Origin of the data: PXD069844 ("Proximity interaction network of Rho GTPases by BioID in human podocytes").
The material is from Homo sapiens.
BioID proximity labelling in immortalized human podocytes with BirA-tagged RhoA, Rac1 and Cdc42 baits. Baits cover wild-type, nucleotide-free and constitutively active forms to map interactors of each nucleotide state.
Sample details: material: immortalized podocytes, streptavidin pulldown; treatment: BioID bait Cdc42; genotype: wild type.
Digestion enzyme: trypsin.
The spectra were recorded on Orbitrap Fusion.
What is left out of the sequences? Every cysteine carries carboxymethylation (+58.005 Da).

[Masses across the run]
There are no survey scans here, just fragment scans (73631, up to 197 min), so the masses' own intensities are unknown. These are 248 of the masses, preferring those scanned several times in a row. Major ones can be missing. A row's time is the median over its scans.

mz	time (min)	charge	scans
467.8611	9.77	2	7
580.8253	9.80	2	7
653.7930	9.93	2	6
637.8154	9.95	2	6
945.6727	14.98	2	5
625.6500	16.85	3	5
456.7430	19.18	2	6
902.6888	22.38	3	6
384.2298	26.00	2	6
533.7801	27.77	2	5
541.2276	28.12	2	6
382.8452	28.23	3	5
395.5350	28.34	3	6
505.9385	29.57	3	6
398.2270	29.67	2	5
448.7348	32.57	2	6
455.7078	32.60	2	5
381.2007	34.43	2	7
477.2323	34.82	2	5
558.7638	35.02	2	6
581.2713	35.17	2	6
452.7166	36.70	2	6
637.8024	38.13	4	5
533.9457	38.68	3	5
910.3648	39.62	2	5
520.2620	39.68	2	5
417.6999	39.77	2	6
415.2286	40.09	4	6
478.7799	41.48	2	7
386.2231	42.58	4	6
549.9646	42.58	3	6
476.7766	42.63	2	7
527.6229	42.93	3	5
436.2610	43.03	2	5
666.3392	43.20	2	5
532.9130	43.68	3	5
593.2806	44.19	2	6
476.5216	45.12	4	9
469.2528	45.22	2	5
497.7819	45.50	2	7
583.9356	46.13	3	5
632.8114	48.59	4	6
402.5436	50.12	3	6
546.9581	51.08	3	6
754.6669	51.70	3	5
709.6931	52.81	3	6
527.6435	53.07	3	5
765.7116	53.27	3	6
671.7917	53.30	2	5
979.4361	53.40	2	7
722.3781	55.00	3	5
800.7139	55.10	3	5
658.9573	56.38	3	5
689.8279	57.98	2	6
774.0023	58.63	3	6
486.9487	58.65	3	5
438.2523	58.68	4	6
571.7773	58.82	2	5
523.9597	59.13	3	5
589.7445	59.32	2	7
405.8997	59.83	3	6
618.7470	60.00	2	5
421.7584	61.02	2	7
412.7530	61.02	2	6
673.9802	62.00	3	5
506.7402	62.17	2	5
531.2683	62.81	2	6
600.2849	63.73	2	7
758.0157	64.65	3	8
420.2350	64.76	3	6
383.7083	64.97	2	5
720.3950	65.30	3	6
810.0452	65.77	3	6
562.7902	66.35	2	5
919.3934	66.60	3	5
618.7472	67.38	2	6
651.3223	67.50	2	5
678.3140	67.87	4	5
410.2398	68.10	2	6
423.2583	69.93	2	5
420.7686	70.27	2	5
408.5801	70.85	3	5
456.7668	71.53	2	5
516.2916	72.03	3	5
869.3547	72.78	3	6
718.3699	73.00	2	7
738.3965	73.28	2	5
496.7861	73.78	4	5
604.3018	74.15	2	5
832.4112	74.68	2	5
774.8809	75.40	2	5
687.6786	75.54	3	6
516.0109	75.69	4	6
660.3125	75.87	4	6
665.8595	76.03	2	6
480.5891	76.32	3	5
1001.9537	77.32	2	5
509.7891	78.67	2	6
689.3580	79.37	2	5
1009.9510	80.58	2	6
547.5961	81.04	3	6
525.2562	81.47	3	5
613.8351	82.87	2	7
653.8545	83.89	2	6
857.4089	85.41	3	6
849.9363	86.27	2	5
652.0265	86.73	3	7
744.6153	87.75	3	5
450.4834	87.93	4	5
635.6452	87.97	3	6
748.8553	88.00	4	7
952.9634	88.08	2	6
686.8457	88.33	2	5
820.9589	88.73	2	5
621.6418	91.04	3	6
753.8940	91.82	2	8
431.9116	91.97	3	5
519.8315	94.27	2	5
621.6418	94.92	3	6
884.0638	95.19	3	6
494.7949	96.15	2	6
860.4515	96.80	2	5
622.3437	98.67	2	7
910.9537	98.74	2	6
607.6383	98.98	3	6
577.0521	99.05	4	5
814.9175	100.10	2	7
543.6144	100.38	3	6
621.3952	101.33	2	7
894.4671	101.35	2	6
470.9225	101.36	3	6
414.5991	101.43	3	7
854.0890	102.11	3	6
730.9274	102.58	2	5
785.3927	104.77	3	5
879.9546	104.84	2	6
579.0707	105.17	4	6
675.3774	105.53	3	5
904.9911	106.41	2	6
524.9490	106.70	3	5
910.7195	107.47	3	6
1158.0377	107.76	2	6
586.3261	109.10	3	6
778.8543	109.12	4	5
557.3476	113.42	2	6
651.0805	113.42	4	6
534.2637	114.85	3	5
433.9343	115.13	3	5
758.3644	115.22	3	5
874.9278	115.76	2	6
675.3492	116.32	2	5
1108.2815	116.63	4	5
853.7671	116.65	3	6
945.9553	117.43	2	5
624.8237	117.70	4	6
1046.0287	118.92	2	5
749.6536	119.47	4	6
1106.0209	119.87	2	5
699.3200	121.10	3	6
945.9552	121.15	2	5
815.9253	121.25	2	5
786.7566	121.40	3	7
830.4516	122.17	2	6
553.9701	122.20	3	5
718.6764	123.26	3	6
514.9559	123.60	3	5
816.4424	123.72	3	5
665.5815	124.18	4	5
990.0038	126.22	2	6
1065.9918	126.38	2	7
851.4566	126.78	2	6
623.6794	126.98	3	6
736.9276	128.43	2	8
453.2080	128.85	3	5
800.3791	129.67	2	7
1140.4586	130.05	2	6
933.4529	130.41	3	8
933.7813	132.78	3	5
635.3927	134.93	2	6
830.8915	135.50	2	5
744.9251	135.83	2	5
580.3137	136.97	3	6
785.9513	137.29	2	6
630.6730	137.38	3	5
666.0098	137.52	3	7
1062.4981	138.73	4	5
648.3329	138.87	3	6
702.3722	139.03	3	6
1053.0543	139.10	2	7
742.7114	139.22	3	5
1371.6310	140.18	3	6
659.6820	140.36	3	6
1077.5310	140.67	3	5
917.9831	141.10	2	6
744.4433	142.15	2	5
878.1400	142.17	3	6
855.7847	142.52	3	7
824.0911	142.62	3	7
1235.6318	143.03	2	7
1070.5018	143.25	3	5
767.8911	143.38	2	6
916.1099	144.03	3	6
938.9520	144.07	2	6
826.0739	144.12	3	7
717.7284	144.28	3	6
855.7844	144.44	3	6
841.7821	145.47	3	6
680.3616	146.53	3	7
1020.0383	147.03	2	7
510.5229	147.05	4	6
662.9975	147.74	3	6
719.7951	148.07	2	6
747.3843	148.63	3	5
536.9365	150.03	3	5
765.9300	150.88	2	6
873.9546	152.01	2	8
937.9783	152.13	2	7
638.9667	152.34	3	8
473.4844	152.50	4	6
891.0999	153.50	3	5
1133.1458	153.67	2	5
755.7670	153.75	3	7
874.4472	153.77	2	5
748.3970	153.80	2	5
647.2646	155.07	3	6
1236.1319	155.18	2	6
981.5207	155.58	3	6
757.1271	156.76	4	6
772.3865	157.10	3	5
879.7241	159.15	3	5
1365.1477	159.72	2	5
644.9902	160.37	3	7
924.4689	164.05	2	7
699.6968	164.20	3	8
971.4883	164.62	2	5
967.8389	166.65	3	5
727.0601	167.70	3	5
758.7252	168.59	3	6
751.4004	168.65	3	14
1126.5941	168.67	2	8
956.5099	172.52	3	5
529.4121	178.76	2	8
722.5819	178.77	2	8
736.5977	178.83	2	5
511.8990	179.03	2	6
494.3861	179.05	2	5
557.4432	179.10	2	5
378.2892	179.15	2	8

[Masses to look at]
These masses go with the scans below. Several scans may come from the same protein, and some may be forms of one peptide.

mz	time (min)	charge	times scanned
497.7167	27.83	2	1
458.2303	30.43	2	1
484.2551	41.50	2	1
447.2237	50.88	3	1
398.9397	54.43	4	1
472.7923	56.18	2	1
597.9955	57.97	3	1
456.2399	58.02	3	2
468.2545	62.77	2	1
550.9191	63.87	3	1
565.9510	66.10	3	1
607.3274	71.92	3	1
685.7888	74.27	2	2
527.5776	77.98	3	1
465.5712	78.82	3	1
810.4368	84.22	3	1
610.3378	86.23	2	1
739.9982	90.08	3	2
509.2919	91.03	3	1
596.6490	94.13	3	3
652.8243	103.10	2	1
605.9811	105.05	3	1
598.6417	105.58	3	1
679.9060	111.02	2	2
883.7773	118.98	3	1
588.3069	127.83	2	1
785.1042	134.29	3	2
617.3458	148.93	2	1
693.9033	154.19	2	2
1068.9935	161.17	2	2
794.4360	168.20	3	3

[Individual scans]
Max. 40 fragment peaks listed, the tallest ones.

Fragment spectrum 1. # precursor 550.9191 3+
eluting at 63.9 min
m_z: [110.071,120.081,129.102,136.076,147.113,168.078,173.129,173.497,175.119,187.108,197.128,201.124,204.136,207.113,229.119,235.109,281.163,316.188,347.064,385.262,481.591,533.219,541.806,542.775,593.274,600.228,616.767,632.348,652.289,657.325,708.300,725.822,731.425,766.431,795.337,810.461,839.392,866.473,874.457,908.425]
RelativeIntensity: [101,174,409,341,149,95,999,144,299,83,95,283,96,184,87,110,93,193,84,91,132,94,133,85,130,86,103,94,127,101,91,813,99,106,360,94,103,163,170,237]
Proposed peptides: unidentified

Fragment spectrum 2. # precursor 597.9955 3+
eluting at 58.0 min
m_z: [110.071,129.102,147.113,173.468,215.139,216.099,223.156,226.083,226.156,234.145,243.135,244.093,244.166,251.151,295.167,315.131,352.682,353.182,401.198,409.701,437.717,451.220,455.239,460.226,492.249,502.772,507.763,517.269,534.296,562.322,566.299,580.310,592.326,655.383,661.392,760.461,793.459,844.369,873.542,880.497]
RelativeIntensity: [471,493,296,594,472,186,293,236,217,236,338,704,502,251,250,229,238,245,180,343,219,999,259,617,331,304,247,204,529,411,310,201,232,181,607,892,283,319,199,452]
Proposed peptides: {"HLQTHSNTIVVSLQSK": 0.99}
Source protein: Syntaxin-5 (STX5, Q13190)
Peak identities: 451.220 -> b8-H2O++, 760.461 -> y7+, 460.226 -> b8++, 661.392 -> y6+, 129.102 -> y1-H2O+, 215.139 -> int(TI), 110.071 -> immonium H, 562.322 -> y5+, 409.701 -> b7++, 566.299 -> b10++, 147.113 -> y1+, 223.156 -> a2+, 251.151 -> b2+, 507.763 -> b9-H2O++, 352.682 -> b6++, 234.145 -> y2+, 592.326 -> precursor-NH3+++, 873.542 -> y8+, 216.099 -> int(NT)

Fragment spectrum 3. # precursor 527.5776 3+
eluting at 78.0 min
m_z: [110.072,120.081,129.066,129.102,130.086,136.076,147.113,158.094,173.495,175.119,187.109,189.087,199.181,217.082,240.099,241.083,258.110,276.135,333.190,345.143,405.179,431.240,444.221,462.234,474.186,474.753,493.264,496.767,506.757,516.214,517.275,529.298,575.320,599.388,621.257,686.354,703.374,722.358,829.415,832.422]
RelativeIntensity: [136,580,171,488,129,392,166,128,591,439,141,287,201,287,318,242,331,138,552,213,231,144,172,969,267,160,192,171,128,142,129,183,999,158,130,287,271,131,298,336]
Proposed peptides: {"SEQEFQEQLESAR": 0.99}
Source protein: Methylcrotonoyl-CoA carboxylase subunit alpha, mitochondrial (MCCC1, Q96RQ3)
Peak identities: 575.320 -> y5+, 462.234 -> y4+, 120.081 -> immonium F, 333.190 -> y3+, 175.119 -> y1+, 832.422 -> y7+, 258.110 -> int(EQ), 240.099 -> int(EQ-H2O), 189.087 -> a2+, 217.082 -> b2+, 686.354 -> y6-NH3+, 703.374 -> y6+, 474.186 -> b4+, 405.179 -> int(QEF), 345.143 -> b3+, 444.221 -> y4-H2O+, 276.135 -> int(FQ), 621.257 -> b5+, 158.094 -> y1-NH3+

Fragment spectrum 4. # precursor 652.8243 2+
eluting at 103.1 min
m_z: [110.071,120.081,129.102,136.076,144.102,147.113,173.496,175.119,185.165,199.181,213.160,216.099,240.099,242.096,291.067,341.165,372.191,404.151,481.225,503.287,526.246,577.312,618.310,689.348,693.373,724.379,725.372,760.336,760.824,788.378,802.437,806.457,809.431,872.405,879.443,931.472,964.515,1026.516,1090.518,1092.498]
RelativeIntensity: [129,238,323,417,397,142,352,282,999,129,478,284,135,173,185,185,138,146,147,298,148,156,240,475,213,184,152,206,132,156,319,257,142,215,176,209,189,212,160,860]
Proposed peptides: {"VLCELADLQDK": 0.99}
Source protein: T-complex protein 1 subunit alpha (TCP1, P17987)
Peak identities: 185.165 -> a2+, 1092.498 -> y9+, 213.160 -> b2+, 689.348 -> y6+, 129.102 -> y1-H2O+, 802.437 -> y7+, 503.287 -> y4+, 618.310 -> y5+, 931.472 -> y8+, 291.067 -> int(CE), 404.151 -> int(LCE), 147.113 -> y1+, 372.191 -> y3-H2O+

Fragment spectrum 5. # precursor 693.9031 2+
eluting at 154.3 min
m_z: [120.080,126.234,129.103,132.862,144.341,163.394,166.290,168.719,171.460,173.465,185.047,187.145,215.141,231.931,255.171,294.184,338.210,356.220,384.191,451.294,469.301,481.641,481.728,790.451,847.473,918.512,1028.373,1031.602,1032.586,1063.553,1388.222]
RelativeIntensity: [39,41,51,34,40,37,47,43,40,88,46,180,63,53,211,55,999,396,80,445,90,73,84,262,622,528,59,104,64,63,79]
Proposed peptides: {"[Formyl]-IITLAGPTNAIFK": 0.90}
Source protein: Poly(rC)-binding protein 2 (PCBP2, Q15366)
Peak identities: 338.210 -> b3-H2O+, 847.473 -> y8+, 918.512 -> y9+, 451.294 -> b4-H2O+, 356.220 -> b3+, 790.451 -> y7+, 255.171 -> b2+, 187.145 -> int(IT-CO), 1031.602 -> y10+, 469.301 -> b4+, 384.191 -> int(PTNA), 215.141 -> int(IT), 294.184 -> y2+, 129.103 -> y1-H2O+, 120.080 -> immonium F

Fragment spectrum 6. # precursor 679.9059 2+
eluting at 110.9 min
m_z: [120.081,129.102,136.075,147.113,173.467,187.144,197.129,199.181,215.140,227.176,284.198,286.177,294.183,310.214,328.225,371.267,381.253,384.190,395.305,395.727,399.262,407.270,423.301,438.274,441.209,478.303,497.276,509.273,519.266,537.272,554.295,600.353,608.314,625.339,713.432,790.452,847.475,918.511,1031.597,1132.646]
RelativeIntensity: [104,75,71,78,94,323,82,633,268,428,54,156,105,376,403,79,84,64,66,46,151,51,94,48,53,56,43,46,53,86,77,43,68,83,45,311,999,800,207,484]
Against scan 5, the neutral mass is about 27.99 Da lighter. The peaks in common include that scan's y2+, y7+, y8+, y9+ and y10+. Shifted by that mass: scan 5's b2+ to 227.176, b3+ to 328.225.
Proposed peptides: {"IITLAGPTNAIFK": 0.99}
Source protein: Poly(rC)-binding protein 2 (PCBP2, Q15366)
Peak identities: 847.475 -> y8+, 918.511 -> y9+, 199.181 -> a2+, 1132.646 -> y11+, 227.176 -> b2+, 328.225 -> b3+, 310.214 -> b3-H2O+, 187.144 -> int(IT-CO), 790.452 -> y7+, 215.140 -> int(IT), 1031.597 -> y10+, 286.177 -> int(TLA), 399.262 -> int(ITLA), 294.183 -> y2+, 120.081 -> immonium F, 423.301 -> b4-H2O+, 197.129 -> int(IT-H2O), 147.113 -> y1+, 129.102 -> y1-H2O+, 384.190 -> int(PTNA), 478.303 -> y4+, 407.270 -> y3+, 395.727 -> y7++, 497.276 -> int(PTNAI)

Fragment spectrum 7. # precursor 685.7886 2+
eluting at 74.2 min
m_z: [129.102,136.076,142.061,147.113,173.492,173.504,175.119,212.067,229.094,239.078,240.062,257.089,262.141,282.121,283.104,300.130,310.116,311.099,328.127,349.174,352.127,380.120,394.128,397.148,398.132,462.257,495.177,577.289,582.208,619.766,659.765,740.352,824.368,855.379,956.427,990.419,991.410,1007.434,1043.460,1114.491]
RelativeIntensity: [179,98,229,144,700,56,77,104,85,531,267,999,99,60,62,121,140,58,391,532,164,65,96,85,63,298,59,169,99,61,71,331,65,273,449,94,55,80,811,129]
Proposed peptides: {"[Formyl]-NNASTDYDLSDK": 0.65}
Source protein: Large ribosomal subunit protein uL3 (RPL3, P39023), if the peptide is right
Peak identities: 257.089 -> b2+, 1043.460 -> y9+, 349.174 -> y3+, 239.078 -> b2-H2O+, 956.427 -> y8+, 328.127 -> b3+, 740.352 -> y6+, 462.257 -> y4+, 855.379 -> y7+, 240.062 -> b2-NH3+, 129.102 -> y1-H2O+, 577.289 -> y5+, 147.113 -> y1+, 310.116 -> b3-H2O+, 1114.491 -> y10+, 300.130 -> a3+, 262.141 -> y2+, 136.076 -> immonium Y, 394.128 -> int(DYD), 397.148 -> b4-H2O+, 229.094 -> a2+, 398.132 -> b4-NH3+, 495.177 -> int(TDYD), 311.099 -> b3-NH3+

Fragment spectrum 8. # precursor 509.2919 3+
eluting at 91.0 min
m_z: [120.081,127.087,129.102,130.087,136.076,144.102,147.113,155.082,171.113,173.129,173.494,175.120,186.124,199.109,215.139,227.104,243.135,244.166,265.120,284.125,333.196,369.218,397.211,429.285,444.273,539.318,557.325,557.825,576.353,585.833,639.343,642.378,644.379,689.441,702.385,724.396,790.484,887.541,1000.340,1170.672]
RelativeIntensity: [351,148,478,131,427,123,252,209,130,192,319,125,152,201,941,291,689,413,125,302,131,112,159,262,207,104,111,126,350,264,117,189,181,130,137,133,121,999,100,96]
Proposed peptides: {"IEIGPEPTLFGKPK": 0.99}
Source protein: Phosphatidylinositide phosphatase SAC2 (INPP5F, Q9Y2H2)
Peak identities: 887.541 -> y8+, 215.139 -> a2+, 243.135 -> b2+, 129.102 -> y1-H2O+, 244.166 -> y2+, 120.081 -> immonium F, 576.353 -> y5+, 284.125 -> int(GPE), 227.104 -> int(PE), 585.833 -> y11++, 429.285 -> y4+, 147.113 -> y1+, 155.082 -> int(GP), 444.273 -> y8++, 199.109 -> int(PT), 642.378 -> y12++, 644.379 -> int(PTLFGK), 397.211 -> int(EIGP), 186.124 -> int(GK), 127.087 -> int(GP-CO), 333.196 -> int(FGK), 130.087 -> y1-NH3+, 689.441 -> y6+, 171.113 -> int(IG), 557.825 -> y10++ 13C, 790.484 -> y7+, 639.343 -> b6+, 557.325 -> y10++, 1170.672 -> y11+

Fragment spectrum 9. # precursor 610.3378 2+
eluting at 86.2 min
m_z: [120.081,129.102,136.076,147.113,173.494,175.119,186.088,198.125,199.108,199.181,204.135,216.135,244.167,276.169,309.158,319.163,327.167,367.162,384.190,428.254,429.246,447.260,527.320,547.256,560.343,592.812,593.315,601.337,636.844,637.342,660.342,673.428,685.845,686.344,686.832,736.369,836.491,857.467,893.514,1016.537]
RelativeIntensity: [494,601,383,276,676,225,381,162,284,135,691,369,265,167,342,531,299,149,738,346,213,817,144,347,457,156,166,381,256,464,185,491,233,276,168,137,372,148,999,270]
Proposed peptides: {"[Formyl]-IGQGYLIKDGK": 0.90}
Source protein: Large ribosomal subunit protein uL3 (RPL3, P39023)
Peak identities: 893.514 -> y8+, 447.260 -> y4+, 384.190 -> b4+, 204.135 -> y2+, 129.102 -> y1-H2O+, 319.163 -> y3+, 673.428 -> y6+, 560.343 -> y5+, 136.076 -> immonium Y, 186.088 -> int(GQ), 601.337 -> precursor-H2O++, 836.491 -> y7+, 547.256 -> b5+, 309.158 -> b3-H2O+, 327.167 -> b3+, 199.108 -> b2+, 147.113 -> y1+, 1016.537 -> b9+, 429.246 -> y4-H2O+, 660.342 -> b6+, 367.162 -> b4-NH3+

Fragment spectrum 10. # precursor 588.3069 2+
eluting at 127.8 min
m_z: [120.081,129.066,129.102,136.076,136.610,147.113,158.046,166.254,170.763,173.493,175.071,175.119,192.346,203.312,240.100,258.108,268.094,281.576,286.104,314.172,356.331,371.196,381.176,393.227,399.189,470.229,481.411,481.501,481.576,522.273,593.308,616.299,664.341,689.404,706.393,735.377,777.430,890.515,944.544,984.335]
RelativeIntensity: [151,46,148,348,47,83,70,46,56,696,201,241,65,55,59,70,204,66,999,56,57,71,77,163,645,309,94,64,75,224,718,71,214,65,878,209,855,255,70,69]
Proposed peptides: {"[Formyl]-EQLAIAEFAR": 0.90}
Source protein: T-complex protein 1 subunit alpha (TCP1, P17987)
Peak identities: 286.104 -> b2+, 706.393 -> y6+, 777.430 -> y7+, 593.308 -> y5+, 399.189 -> b3+, 470.229 -> b4+, 890.515 -> y8+, 175.119 -> y1+, 522.273 -> y4+, 268.094 -> b2-H2O+, 393.227 -> y3+, 120.081 -> immonium F, 381.176 -> b3-H2O+, 371.196 -> a3+, 258.108 -> a2+, 158.046 -> b1+, 314.172 -> int(IAE)

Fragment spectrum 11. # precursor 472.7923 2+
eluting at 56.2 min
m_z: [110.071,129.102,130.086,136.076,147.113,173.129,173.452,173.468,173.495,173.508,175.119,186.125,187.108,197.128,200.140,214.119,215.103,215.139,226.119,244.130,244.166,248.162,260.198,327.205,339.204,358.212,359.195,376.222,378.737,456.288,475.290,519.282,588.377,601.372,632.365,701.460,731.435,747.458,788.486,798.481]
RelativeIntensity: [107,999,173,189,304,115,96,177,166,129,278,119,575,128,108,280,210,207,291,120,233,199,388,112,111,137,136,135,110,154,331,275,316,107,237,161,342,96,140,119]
Proposed peptides: {"[Formyl]-KSLLVQTK": 0.85, "K[Formyl]SLLVQTK": 0.05}
Positional isomers that this scan does not fully resolve.
Source protein: Large ribosomal subunit protein uL3 (RPL3, P39023)
Peak identities (first sequence): 129.102 -> a1+, 475.290 -> y4+, 588.377 -> y5+, 147.113 -> y1+, 226.119 -> b2-H2O+, 248.162 -> y2+, 130.086 -> y1-NH3+, 701.460 -> y6+, 788.486 -> y7+, 358.212 -> y3-H2O+, 359.195 -> y3-NH3+, 376.222 -> y3+, 244.130 -> b2+, 798.481 -> b7+, 339.204 -> b3-H2O+

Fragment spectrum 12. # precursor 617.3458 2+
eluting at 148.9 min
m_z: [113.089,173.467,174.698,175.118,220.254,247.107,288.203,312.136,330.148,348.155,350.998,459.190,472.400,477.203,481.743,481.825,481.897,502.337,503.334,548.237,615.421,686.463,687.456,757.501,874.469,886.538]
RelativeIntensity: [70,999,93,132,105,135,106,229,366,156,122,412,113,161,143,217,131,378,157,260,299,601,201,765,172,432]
Proposed peptides: {"[Formyl]-FATEAAITILR": 0.90}
Source protein: T-complex protein 1 subunit alpha (TCP1, P17987)
Peak identities: 757.501 -> y7+, 686.463 -> y6+, 886.538 -> y8+, 459.190 -> b4-H2O+, 502.337 -> y4+, 330.148 -> b3-H2O+, 615.421 -> y5+, 548.237 -> b5+, 477.203 -> b4+, 348.155 -> b3+, 247.107 -> b2+, 175.118 -> y1+, 288.203 -> y2+

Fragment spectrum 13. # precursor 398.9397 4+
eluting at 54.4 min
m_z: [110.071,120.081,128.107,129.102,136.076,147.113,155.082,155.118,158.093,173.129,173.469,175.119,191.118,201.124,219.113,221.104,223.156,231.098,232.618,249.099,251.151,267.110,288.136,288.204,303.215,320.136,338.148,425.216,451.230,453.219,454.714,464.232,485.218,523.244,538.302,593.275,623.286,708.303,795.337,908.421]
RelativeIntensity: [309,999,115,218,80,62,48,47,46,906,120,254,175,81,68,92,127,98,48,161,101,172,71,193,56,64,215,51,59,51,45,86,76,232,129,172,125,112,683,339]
Proposed peptides: {"TVFAEHISDECKR": 0.99}
Source protein: Large ribosomal subunit protein uL3 (RPL3, P39023)
Peak identities: 120.081 -> immonium F, 173.129 -> a2+, 795.337 -> y6+, 908.421 -> y7+, 110.071 -> immonium H, 175.119 -> y1+, 523.244 -> y8++, 338.148 -> int(AEH), 191.118 -> int(FA-CO), 267.110 -> int(EH), 593.275 -> y4+, 249.099 -> int(EH-H2O), 223.156 -> int(HI-CO), 623.286 -> y10++, 708.303 -> y5+, 251.151 -> int(HI), 464.232 -> y3+, 201.124 -> b2+, 485.218 -> int(FAEH), 288.136 -> y4-H2O++, 219.113 -> int(FA), 320.136 -> int(AEH-H2O), 451.230 -> int(AEHI), 303.215 -> y2+, 232.618 -> y3++, 158.093 -> y1-NH3+, 454.714 -> y7++

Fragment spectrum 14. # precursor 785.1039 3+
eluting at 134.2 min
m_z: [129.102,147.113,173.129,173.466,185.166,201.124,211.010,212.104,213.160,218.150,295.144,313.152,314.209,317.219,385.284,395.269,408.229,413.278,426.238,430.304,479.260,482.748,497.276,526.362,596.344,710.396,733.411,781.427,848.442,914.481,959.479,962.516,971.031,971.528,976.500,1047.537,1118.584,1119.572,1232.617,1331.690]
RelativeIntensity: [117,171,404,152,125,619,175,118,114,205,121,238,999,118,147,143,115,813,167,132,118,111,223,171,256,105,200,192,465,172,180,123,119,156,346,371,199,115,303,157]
Proposed peptides: {"SLLVIPNTLAVNAAQDSTDLVAK": 0.99}
Source protein: T-complex protein 1 subunit alpha (TCP1, P17987)
Peak identities: 314.209 -> b3+, 413.278 -> b4+, 201.124 -> b2+, 848.442 -> y8+, 173.129 -> a2+, 1047.537 -> y10+, 976.500 -> y9+, 1232.617 -> y12+, 596.344 -> int(PNTLAV), 313.152 -> int(PNT), 497.276 -> int(PNTLA), 218.150 -> y2+, 733.411 -> y7+, 1118.584 -> y11+, 959.479 -> y9-NH3+, 914.481 -> y18++, 526.362 -> b5+, 147.113 -> y1+, 426.238 -> int(IPNT), 1331.690 -> y13+, 971.528 -> y19++ 13C, 385.284 -> a4+, 395.269 -> b4-H2O+, 430.304 -> y4+, 185.166 -> int(LV-CO), 962.516 -> y19-NH3++, 295.144 -> int(PNT-H2O), 971.031 -> y19++, 317.219 -> y3+, 212.104 -> int(PN), 129.102 -> y1-H2O+, 213.160 -> int(LV)

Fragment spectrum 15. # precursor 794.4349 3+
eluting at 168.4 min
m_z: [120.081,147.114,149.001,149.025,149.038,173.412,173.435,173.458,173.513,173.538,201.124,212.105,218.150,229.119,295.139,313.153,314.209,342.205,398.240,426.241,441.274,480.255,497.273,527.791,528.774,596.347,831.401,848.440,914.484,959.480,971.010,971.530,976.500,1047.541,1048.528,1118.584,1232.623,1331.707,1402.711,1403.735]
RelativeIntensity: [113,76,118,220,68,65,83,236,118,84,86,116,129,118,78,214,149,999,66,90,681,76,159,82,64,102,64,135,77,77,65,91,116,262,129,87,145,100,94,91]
Relative to scan 14, this peptide measures about 27.99 Da heavier. Shared peaks include scan 14's y8+, y9+, y10+, y11+, y12+, y13+, y18++ and y19++. Moved by the same mass: that scan's b2+ to 229.119, b3+ to 342.205, b4+ to 441.274.
Proposed peptides: {"[Formyl]-SLLVIPNTLAVNAAQDSTDLVAK": 0.85}
Source protein: T-complex protein 1 subunit alpha (TCP1, P17987)
Peak identities: 342.205 -> b3+, 441.274 -> b4+, 1047.541 -> y10+, 313.153 -> int(PNT), 497.273 -> int(PNTLA), 314.209 -> a3+, 1232.623 -> y12+, 848.440 -> y8+, 218.150 -> y2+, 229.119 -> b2+, 976.500 -> y9+, 212.105 -> int(PN), 596.347 -> int(PNTLAV), 1331.707 -> y13+, 1402.711 -> y14+, 1118.584 -> y11+, 201.124 -> a2+, 914.484 -> y18++, 959.480 -> y9-NH3+, 147.114 -> y1+, 398.240 -> int(LAVN), 971.010 -> y19++, 831.401 -> y8-NH3+

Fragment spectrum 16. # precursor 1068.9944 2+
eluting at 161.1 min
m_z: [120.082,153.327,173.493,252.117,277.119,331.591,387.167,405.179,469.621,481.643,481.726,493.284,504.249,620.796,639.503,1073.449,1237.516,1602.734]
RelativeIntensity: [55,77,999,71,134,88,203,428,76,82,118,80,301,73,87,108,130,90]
Proposed peptides: {"[Formyl]-TFQVLGNLYSEGDCTYLK": 0.35}
Source protein: Methylcrotonoyl-CoA carboxylase subunit alpha, mitochondrial (MCCC1, Q96RQ3), if the peptide is right
Peak identities: 405.179 -> b3+, 504.249 -> b4+, 387.167 -> b3-H2O+, 277.119 -> b2+, 1073.449 -> y9+, 120.082 -> immonium F

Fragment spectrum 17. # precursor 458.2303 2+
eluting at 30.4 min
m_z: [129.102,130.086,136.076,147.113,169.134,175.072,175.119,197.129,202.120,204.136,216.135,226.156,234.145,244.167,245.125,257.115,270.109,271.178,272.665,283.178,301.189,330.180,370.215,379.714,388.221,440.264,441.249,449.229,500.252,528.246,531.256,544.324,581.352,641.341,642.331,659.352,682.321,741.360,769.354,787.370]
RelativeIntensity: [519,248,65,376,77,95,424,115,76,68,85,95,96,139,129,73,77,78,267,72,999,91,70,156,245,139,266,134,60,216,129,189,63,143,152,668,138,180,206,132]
Proposed peptides: {"[Formyl]-EVDRPGSK": 0.90}
Source protein: Large ribosomal subunit protein uL3 (RPL3, P39023)
Peak identities: 659.352 -> y6+, 129.102 -> y1-H2O+, 147.113 -> y1+, 272.665 -> y5++, 130.086 -> y1-NH3+, 388.221 -> y4+, 528.246 -> b4+, 769.354 -> b7+, 544.324 -> y5+, 741.360 -> a7+, 379.714 -> y7++, 642.331 -> y6-NH3+, 641.341 -> y6-H2O+, 682.321 -> b6+, 449.229 -> precursor-H2O++, 234.145 -> y2+, 330.180 -> y6++, 216.135 -> y2-H2O+, 257.115 -> b2+, 370.215 -> y4-H2O+, 500.252 -> a4+

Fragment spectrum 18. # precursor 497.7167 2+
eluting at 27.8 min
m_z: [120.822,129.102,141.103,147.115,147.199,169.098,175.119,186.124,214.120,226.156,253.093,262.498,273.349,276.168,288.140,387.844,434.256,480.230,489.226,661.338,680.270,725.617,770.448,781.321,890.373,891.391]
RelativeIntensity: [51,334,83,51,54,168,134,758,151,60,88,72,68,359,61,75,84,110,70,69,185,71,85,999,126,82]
Proposed peptides: {"NVTCQDTR": 0.95}
Source protein: Vacuolar ATPase assembly protein VMA12 (VMA12, Q8N511)
Peak identities: 781.321 -> y6+, 186.124 -> a2+, 276.168 -> y2+, 680.270 -> y5+, 214.120 -> b2+, 175.119 -> y1+

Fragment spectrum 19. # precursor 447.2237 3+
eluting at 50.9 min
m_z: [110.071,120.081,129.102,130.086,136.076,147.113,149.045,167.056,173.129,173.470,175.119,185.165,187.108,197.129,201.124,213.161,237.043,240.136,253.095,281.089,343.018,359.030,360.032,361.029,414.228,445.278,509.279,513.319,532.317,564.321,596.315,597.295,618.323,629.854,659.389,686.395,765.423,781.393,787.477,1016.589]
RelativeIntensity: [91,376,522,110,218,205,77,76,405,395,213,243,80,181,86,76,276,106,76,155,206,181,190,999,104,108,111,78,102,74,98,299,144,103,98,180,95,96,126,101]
Proposed peptides: {"[Gln->pyro-Glu]-QLEKDFSSM[Oxidation]KK": 0.90}
Source protein: Large ribosomal subunit protein uL3 (RPL3, P39023)
Peak identities: 129.102 -> y1-H2O+, 120.081 -> immonium F, 597.295 -> b5+, 147.113 -> y1+, 197.129 -> a2+, 509.279 -> y4+, 130.086 -> y1-NH3+, 445.278 -> y4-CH4SO+, 596.315 -> y5+

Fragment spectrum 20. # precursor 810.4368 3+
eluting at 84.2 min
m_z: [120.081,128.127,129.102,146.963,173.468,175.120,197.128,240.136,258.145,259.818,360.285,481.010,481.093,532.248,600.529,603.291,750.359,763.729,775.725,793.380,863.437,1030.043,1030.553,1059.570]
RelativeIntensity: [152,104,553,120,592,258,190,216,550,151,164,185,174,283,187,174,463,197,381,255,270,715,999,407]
Proposed peptides: {"GVTIPYRPKPSSSPVIFAGGQDR": 0.90}
Source protein: Poly(rC)-binding protein 2 (PCBP2, Q15366)
Peak identities: 1030.553 -> y19++ 13C, 1030.043 -> y19++, 129.102 -> a2+, 258.145 -> b3+, 750.359 -> y7+, 1059.570 -> y10+, 532.248 -> y5+, 863.437 -> y8+, 175.120 -> y1+, 240.136 -> b3-H2O+, 197.128 -> int(PV), 603.291 -> y6+, 120.081 -> immonium F

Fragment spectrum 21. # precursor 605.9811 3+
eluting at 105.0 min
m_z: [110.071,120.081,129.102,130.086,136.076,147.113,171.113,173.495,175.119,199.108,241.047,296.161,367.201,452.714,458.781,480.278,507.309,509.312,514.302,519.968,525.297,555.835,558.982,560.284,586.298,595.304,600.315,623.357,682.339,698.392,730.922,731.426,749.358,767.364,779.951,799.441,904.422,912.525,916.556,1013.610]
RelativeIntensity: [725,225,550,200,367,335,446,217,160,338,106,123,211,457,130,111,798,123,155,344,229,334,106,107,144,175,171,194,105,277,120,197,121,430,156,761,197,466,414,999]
Proposed peptides: {"[Formyl]-DDPSKPVHLTAFLGYK": 0.80}
Source protein: Large ribosomal subunit protein uL3 (RPL3, P39023), if the peptide is right
Peak identities: 799.441 -> y7+, 110.071 -> immonium H, 129.102 -> y1-H2O+, 912.525 -> y8+, 452.714 -> b8++, 171.113 -> int(LG), 767.364 -> b7+, 136.076 -> immonium Y, 519.968 -> y14+++, 147.113 -> y1+, 698.392 -> y6+, 525.297 -> y9++, 120.081 -> immonium F, 367.201 -> y3+, 130.086 -> y1-NH3+, 904.422 -> b8+, 731.426 -> y13++ 13C, 623.357 -> y11++, 595.304 -> b11++, 600.315 -> precursor-NH3+++, 586.298 -> b11-H2O++, 509.312 -> int(PSKPV), 749.358 -> b7-H2O+, 730.922 -> y13++, 241.047 -> b2-H2O+

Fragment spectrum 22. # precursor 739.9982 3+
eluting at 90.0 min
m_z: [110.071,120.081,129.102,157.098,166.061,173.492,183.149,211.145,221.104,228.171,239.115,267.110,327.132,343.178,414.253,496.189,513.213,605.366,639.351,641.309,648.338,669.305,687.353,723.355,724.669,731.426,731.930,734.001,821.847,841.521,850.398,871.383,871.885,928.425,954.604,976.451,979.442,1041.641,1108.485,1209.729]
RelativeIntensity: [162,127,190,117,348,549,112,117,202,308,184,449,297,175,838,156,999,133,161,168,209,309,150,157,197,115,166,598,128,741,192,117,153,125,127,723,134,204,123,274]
Proposed peptides: {"[Formyl]-HTPLVEFEEEESDKRESE": 0.35}
Source protein: Methylcrotonoyl-CoA carboxylase subunit alpha, mitochondrial (MCCC1, Q96RQ3), if the peptide is right
Peak identities: 414.253 -> int(KRE), 976.451 -> y16++, 734.001 -> precursor-H2O+++, 267.110 -> b2+, 166.061 -> b1+, 648.338 -> y5+, 850.398 -> y7+, 239.115 -> a2+, 110.071 -> immonium H, 871.885 -> y14++ 13C, 687.353 -> b6-H2O+, 979.442 -> y8+, 821.847 -> y13++, 120.081 -> immonium F, 1108.485 -> y9+, 871.383 -> y14++

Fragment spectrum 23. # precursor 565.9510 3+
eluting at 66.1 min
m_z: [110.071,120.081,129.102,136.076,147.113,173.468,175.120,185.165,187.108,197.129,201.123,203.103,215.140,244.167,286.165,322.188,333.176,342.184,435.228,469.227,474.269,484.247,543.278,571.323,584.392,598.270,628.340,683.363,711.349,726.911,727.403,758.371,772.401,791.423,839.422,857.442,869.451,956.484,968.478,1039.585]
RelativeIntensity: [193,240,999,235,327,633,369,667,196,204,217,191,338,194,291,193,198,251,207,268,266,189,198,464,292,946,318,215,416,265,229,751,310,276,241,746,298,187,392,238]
Proposed peptides: {"AHLM[Oxidation]EIQVN[Ammonia-loss]GGTVAEK": 0.35}
Source protein: Large ribosomal subunit protein uL3 (RPL3, P39023), if the peptide is right
Peak identities: 129.102 -> y1-H2O+, 598.270 -> b5+, 758.371 -> y8+, 857.442 -> y9+, 711.349 -> b6+, 968.478 -> y10-NH3+, 147.113 -> y1+, 469.227 -> b4+, 839.422 -> b7+, 683.363 -> a6+, 110.071 -> immonium H, 322.188 -> b3+, 484.247 -> y10-H2O++

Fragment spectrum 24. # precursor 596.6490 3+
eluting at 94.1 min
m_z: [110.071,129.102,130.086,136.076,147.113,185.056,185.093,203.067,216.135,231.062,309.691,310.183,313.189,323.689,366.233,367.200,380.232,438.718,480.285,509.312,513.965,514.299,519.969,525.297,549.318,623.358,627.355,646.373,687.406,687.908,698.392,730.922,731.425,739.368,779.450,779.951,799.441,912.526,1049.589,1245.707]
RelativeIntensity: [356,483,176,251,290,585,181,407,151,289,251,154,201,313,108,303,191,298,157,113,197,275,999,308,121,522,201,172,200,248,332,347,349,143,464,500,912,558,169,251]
Proposed peptides: {"DDPSKPVHLTAFLGYK": 0.99}
Source protein: Large ribosomal subunit protein uL3 (RPL3, P39023)
Peak identities: 519.969 -> y14+++, 799.441 -> y7+, 912.526 -> y8+, 623.358 -> y11++, 779.951 -> y14++ 13C, 129.102 -> y1-H2O+, 779.450 -> y14++, 203.067 -> a2+, 110.071 -> immonium H, 731.425 -> y13++ 13C, 730.922 -> y13++, 698.392 -> y6+, 525.297 -> y9++, 367.200 -> y3+, 438.718 -> b8++, 147.113 -> y1+, 231.062 -> b2+, 136.076 -> immonium Y, 1245.707 -> y11+, 687.908 -> y12++ 13C, 627.355 -> y5+, 313.189 -> int(PSK), 687.406 -> y12++, 185.093 -> int(PS), 130.086 -> y1-NH3+, 646.373 -> int(PSKPVH), 1049.589 -> y9+, 480.285 -> y4+, 216.135 -> int(SK), 739.368 -> b7+, 509.312 -> int(PSKPV)

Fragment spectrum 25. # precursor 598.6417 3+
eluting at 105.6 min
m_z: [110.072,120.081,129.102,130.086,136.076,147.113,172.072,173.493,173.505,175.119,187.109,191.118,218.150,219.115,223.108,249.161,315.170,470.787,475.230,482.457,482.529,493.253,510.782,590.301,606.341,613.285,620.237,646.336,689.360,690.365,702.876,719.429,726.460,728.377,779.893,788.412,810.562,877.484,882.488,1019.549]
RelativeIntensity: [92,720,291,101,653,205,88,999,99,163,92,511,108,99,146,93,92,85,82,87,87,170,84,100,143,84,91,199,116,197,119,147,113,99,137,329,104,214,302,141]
Proposed peptides: {"AFGNLGNTHYLLGNFR": 0.99}
Source protein: G-protein-signaling modulator 2 (GPSM2, P81274)
Peak identities: 120.081 -> immonium F, 136.076 -> immonium Y, 191.118 -> a2+, 788.412 -> y14++, 882.488 -> y7+, 646.336 -> y11++, 493.253 -> y4+, 175.119 -> y1+, 719.429 -> y6+, 606.341 -> y5+, 1019.549 -> y8+, 779.893 -> y14-NH3++, 702.876 -> y12++, 219.115 -> b2+, 110.072 -> immonium H, 172.072 -> int(GN)

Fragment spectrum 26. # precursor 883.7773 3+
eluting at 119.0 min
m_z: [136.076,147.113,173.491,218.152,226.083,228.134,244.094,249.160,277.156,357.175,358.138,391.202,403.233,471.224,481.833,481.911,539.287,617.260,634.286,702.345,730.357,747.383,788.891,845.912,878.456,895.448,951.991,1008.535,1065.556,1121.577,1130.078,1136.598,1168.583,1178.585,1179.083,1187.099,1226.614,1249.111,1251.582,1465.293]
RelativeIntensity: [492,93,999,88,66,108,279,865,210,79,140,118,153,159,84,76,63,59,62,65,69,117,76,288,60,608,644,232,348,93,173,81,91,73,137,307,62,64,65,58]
Proposed peptides: {"YINENLIVNTDELGRDCLINAAK": 0.99}
Source protein: T-complex protein 1 subunit alpha (TCP1, P17987)
Peak identities: 249.160 -> a2+, 951.991 -> y17++, 895.448 -> y16++, 136.076 -> immonium Y, 1065.556 -> y19++, 1187.099 -> y21++, 845.912 -> y15++, 244.094 -> int(NE), 1008.535 -> y18++, 277.156 -> b2+, 1130.078 -> y20++, 471.224 -> int(INEN), 403.233 -> y4+, 358.138 -> int(NEN), 1179.083 -> y21-NH3++ 13C, 391.202 -> b3+, 228.134 -> int(IN), 147.113 -> y1+, 218.152 -> y2+, 788.891 -> y14++, 1178.585 -> y21-NH3++, 226.083 -> int(NE-H2O), 634.286 -> b5+, 617.260 -> b5-NH3+

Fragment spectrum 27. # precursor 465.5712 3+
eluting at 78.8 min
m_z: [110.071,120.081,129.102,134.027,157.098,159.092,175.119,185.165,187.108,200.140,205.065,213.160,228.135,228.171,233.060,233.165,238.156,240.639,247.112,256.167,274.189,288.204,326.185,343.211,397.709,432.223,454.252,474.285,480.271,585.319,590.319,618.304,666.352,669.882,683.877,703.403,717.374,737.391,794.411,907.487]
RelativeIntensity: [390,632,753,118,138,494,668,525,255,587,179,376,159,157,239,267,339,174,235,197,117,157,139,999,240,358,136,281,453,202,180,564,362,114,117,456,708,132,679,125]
Proposed peptides: {"[Formyl]-KVACIGAWHPAR": 0.85}
Source protein: Large ribosomal subunit protein uL3 (RPL3, P39023) (or a close relative)
Peak identities: 343.211 -> y3+, 129.102 -> a1+, 794.411 -> y7+, 175.119 -> y1+, 159.092 -> immonium W, 480.271 -> y4+, 110.071 -> immonium H, 666.352 -> y5+, 238.156 -> b2-H2O+, 397.709 -> y7++, 233.060 -> int(AC), 256.167 -> b2+, 205.065 -> int(AC-CO), 240.639 -> y4++, 228.171 -> a2+, 326.185 -> y3-NH3+, 157.098 -> b1+, 454.252 -> y8++, 737.391 -> y6+, 907.487 -> y8+

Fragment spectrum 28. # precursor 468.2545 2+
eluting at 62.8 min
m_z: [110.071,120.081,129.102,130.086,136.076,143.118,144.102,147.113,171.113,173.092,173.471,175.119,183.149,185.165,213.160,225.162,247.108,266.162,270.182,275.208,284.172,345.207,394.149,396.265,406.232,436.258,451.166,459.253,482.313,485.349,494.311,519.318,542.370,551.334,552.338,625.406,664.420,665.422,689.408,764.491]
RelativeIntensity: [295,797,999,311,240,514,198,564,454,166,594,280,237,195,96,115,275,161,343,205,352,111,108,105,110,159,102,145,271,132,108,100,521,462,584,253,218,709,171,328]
Proposed peptides: {"[Formyl]-AFM[Oxidation]GPLKK": 0.85}
Source protein: Large ribosomal subunit protein uL3 (RPL3, P39023)
Peak identities: 129.102 -> y1-H2O+, 120.081 -> immonium F, 147.113 -> y1+, 542.370 -> y5+, 130.086 -> y1-NH3+, 247.108 -> b2+, 625.406 -> y6-CH4SO+, 275.208 -> y2+, 689.408 -> y6+, 436.258 -> precursor-CH4SO++, 459.253 -> precursor-H2O++, 485.349 -> y4+, 345.207 -> y6++, 394.149 -> b3+, 396.265 -> int(GPLK), 451.166 -> b4+

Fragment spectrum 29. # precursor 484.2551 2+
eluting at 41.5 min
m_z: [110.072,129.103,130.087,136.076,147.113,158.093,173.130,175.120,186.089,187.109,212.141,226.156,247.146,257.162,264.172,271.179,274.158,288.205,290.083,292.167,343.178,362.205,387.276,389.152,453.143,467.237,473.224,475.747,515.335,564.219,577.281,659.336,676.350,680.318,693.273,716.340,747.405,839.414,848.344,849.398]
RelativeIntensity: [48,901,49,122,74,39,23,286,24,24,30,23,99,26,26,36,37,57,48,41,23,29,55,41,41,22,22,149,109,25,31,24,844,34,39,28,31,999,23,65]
Proposed peptides: {"KYCQVIR": 0.99}
Source protein: Large ribosomal subunit protein uL3 (RPL3, P39023)
Peak identities: 839.414 -> y6+, 676.350 -> y5+, 175.120 -> y1+, 475.747 -> precursor-NH3++, 136.076 -> immonium Y, 515.335 -> y4+, 288.205 -> y2+, 387.276 -> y3+, 290.083 -> int(CQ), 389.152 -> int(CQV), 292.167 -> b2+, 158.093 -> y1-NH3+, 274.158 -> b2-H2O+, 271.179 -> y2-NH3+, 680.318 -> b5+, 264.172 -> a2+, 564.219 -> b4-NH3+

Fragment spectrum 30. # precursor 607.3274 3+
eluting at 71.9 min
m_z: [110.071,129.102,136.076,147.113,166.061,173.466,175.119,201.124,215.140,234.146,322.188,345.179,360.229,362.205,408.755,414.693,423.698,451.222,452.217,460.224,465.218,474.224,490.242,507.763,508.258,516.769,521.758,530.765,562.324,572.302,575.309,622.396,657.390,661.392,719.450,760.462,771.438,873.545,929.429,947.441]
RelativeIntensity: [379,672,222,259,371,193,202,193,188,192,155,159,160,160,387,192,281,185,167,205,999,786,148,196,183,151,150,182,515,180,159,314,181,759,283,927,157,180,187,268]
Compared with scan 2, the neutral mass is about 28.00 Da heavier. Shared peaks include scan 2's y1+, y2+, y5+, y6+, y7+ and y8+. Shifted by that mass, divided by the ion's charge: scan 2's b7++ to 423.698, b8++ to 474.224.
Proposed peptides: {"[Formyl]-HLQTHSNTIVVSLQSK": 0.85}
Source protein: Syntaxin-5 (STX5, Q13190)
Peak identities: 465.218 -> b8-H2O++, 760.462 -> y7+, 474.224 -> b8++, 661.392 -> y6+, 129.102 -> y1-H2O+, 562.324 -> y5+, 110.071 -> immonium H, 166.061 -> b1+, 423.698 -> b7++, 947.441 -> b8+, 147.113 -> y1+, 201.124 -> int(SL), 234.146 -> y2+, 414.693 -> b7-H2O++, 215.140 -> int(TI), 929.429 -> b8-H2O+, 508.258 -> b4+, 530.765 -> b9++, 873.545 -> y8+, 362.205 -> y3+, 345.179 -> y3-NH3+, 521.758 -> b9-H2O++, 490.242 -> b4-H2O+

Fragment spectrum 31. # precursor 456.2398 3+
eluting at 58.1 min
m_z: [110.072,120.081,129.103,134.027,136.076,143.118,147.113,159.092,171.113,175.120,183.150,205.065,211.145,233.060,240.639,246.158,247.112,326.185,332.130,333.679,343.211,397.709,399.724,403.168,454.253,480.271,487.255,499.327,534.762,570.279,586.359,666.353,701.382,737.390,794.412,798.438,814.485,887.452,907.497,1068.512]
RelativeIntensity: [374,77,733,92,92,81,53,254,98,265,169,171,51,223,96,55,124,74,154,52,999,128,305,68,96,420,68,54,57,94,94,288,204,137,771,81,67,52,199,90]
Against scan 27, the neutral mass is about 27.99 Da lighter. Shared peaks include scan 27's y4+, y4++, y5+, y6+, y7+, y7++, y8+ and y8++.
Proposed peptides: {"KVACIGAWHPAR": 0.99}
Source protein: Large ribosomal subunit protein uL3 (RPL3, P39023) (or a close relative)
Peak identities: 343.211 -> y3+, 794.412 -> y7+, 480.271 -> y4+, 110.072 -> immonium H, 666.353 -> y5+, 175.120 -> y1+, 159.092 -> immonium W, 233.060 -> int(AC), 907.497 -> y8+, 205.065 -> int(AC-CO), 332.130 -> int(VAC), 737.390 -> y6+, 397.709 -> y7++, 171.113 -> int(VA), 454.253 -> y8++, 240.639 -> y4++, 570.279 -> y10++, 1068.512 -> y9+, 143.118 -> int(VA-CO), 326.185 -> y3-NH3+, 403.168 -> int(ACIG), 534.762 -> y9++, 246.158 -> y2+, 887.452 -> b8+, 333.679 -> y5++, 211.145 -> b2-NH3+

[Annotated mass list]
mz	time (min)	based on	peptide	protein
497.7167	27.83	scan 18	NVTCQDTR	VMA12
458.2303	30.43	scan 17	[Formyl]-EVDRPGSK	RPL3
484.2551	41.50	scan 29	KYCQVIR	RPL3
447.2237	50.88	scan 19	[Gln->pyro-Glu]-QLEKDFSSM[Oxidation]KK	RPL3
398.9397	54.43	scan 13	TVFAEHISDECKR	RPL3
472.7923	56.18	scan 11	[Formyl]-KSLLVQTK (site uncertain)	RPL3
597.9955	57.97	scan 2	HLQTHSNTIVVSLQSK	STX5
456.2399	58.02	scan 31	KVACIGAWHPAR	RPL3 (or a close relative)
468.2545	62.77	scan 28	[Formyl]-AFM[Oxidation]GPLKK	RPL3
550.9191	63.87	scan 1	no label	-
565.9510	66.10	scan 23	AHLM[Oxidation]EIQVN[Ammonia-loss]GGTVAEK (only a guess)	RPL3, if the peptide is right
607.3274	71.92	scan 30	[Formyl]-HLQTHSNTIVVSLQSK	STX5
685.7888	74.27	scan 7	[Formyl]-NNASTDYDLSDK (uncertain)	RPL3, if the peptide is right
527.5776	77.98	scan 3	SEQEFQEQLESAR	MCCC1
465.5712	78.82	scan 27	[Formyl]-KVACIGAWHPAR	RPL3 (or a close relative)
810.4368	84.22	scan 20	GVTIPYRPKPSSSPVIFAGGQDR	PCBP2
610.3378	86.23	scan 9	[Formyl]-IGQGYLIKDGK	RPL3
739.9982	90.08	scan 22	[Formyl]-HTPLVEFEEEESDKRESE (only a guess)	MCCC1, if the peptide is right
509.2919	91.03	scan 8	IEIGPEPTLFGKPK	INPP5F
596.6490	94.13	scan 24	DDPSKPVHLTAFLGYK	RPL3
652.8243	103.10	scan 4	VLCELADLQDK	TCP1
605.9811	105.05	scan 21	[Formyl]-DDPSKPVHLTAFLGYK (uncertain)	RPL3, if the peptide is right
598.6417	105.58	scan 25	AFGNLGNTHYLLGNFR	GPSM2
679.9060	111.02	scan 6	IITLAGPTNAIFK	PCBP2
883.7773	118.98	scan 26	YINENLIVNTDELGRDCLINAAK	TCP1
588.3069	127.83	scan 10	[Formyl]-EQLAIAEFAR	TCP1
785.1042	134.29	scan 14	SLLVIPNTLAVNAAQDSTDLVAK	TCP1
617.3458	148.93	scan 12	[Formyl]-FATEAAITILR	TCP1
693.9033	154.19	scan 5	[Formyl]-IITLAGPTNAIFK	PCBP2
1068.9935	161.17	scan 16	[Formyl]-TFQVLGNLYSEGDCTYLK (only a guess)	MCCC1, if the peptide is right
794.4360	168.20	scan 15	[Formyl]-SLLVIPNTLAVNAAQDSTDLVAK	TCP1

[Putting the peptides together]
- Scans 4, 10, 12, 14, 15 and 26: 5 peptides of T-complex protein 1 subunit alpha (TCP1, P17987). These scans cover residues 74-84, 131-153, 434-466 and 516-526 of its 556 residues.
- Scans 5, 6 and 20: 2 peptides of Poly(rC)-binding protein 2 (PCBP2, Q15366). These scans cover residues 58-70 and 177-199 of its 365 residues.
- Scans 9, 11, 13, 17, 19, 24, 27, 28, 29 and 31: 9 peptides of Large ribosomal subunit protein uL3 (RPL3, P39023). These scans cover residues 35-50, 59-66, 104-116, 145-161, 250-261, 287-297, 349-356 and 387-394 of its 403 residues. 1 of the peptides could also come from a close relative. Scans 7, 21 and 23 may belong here too.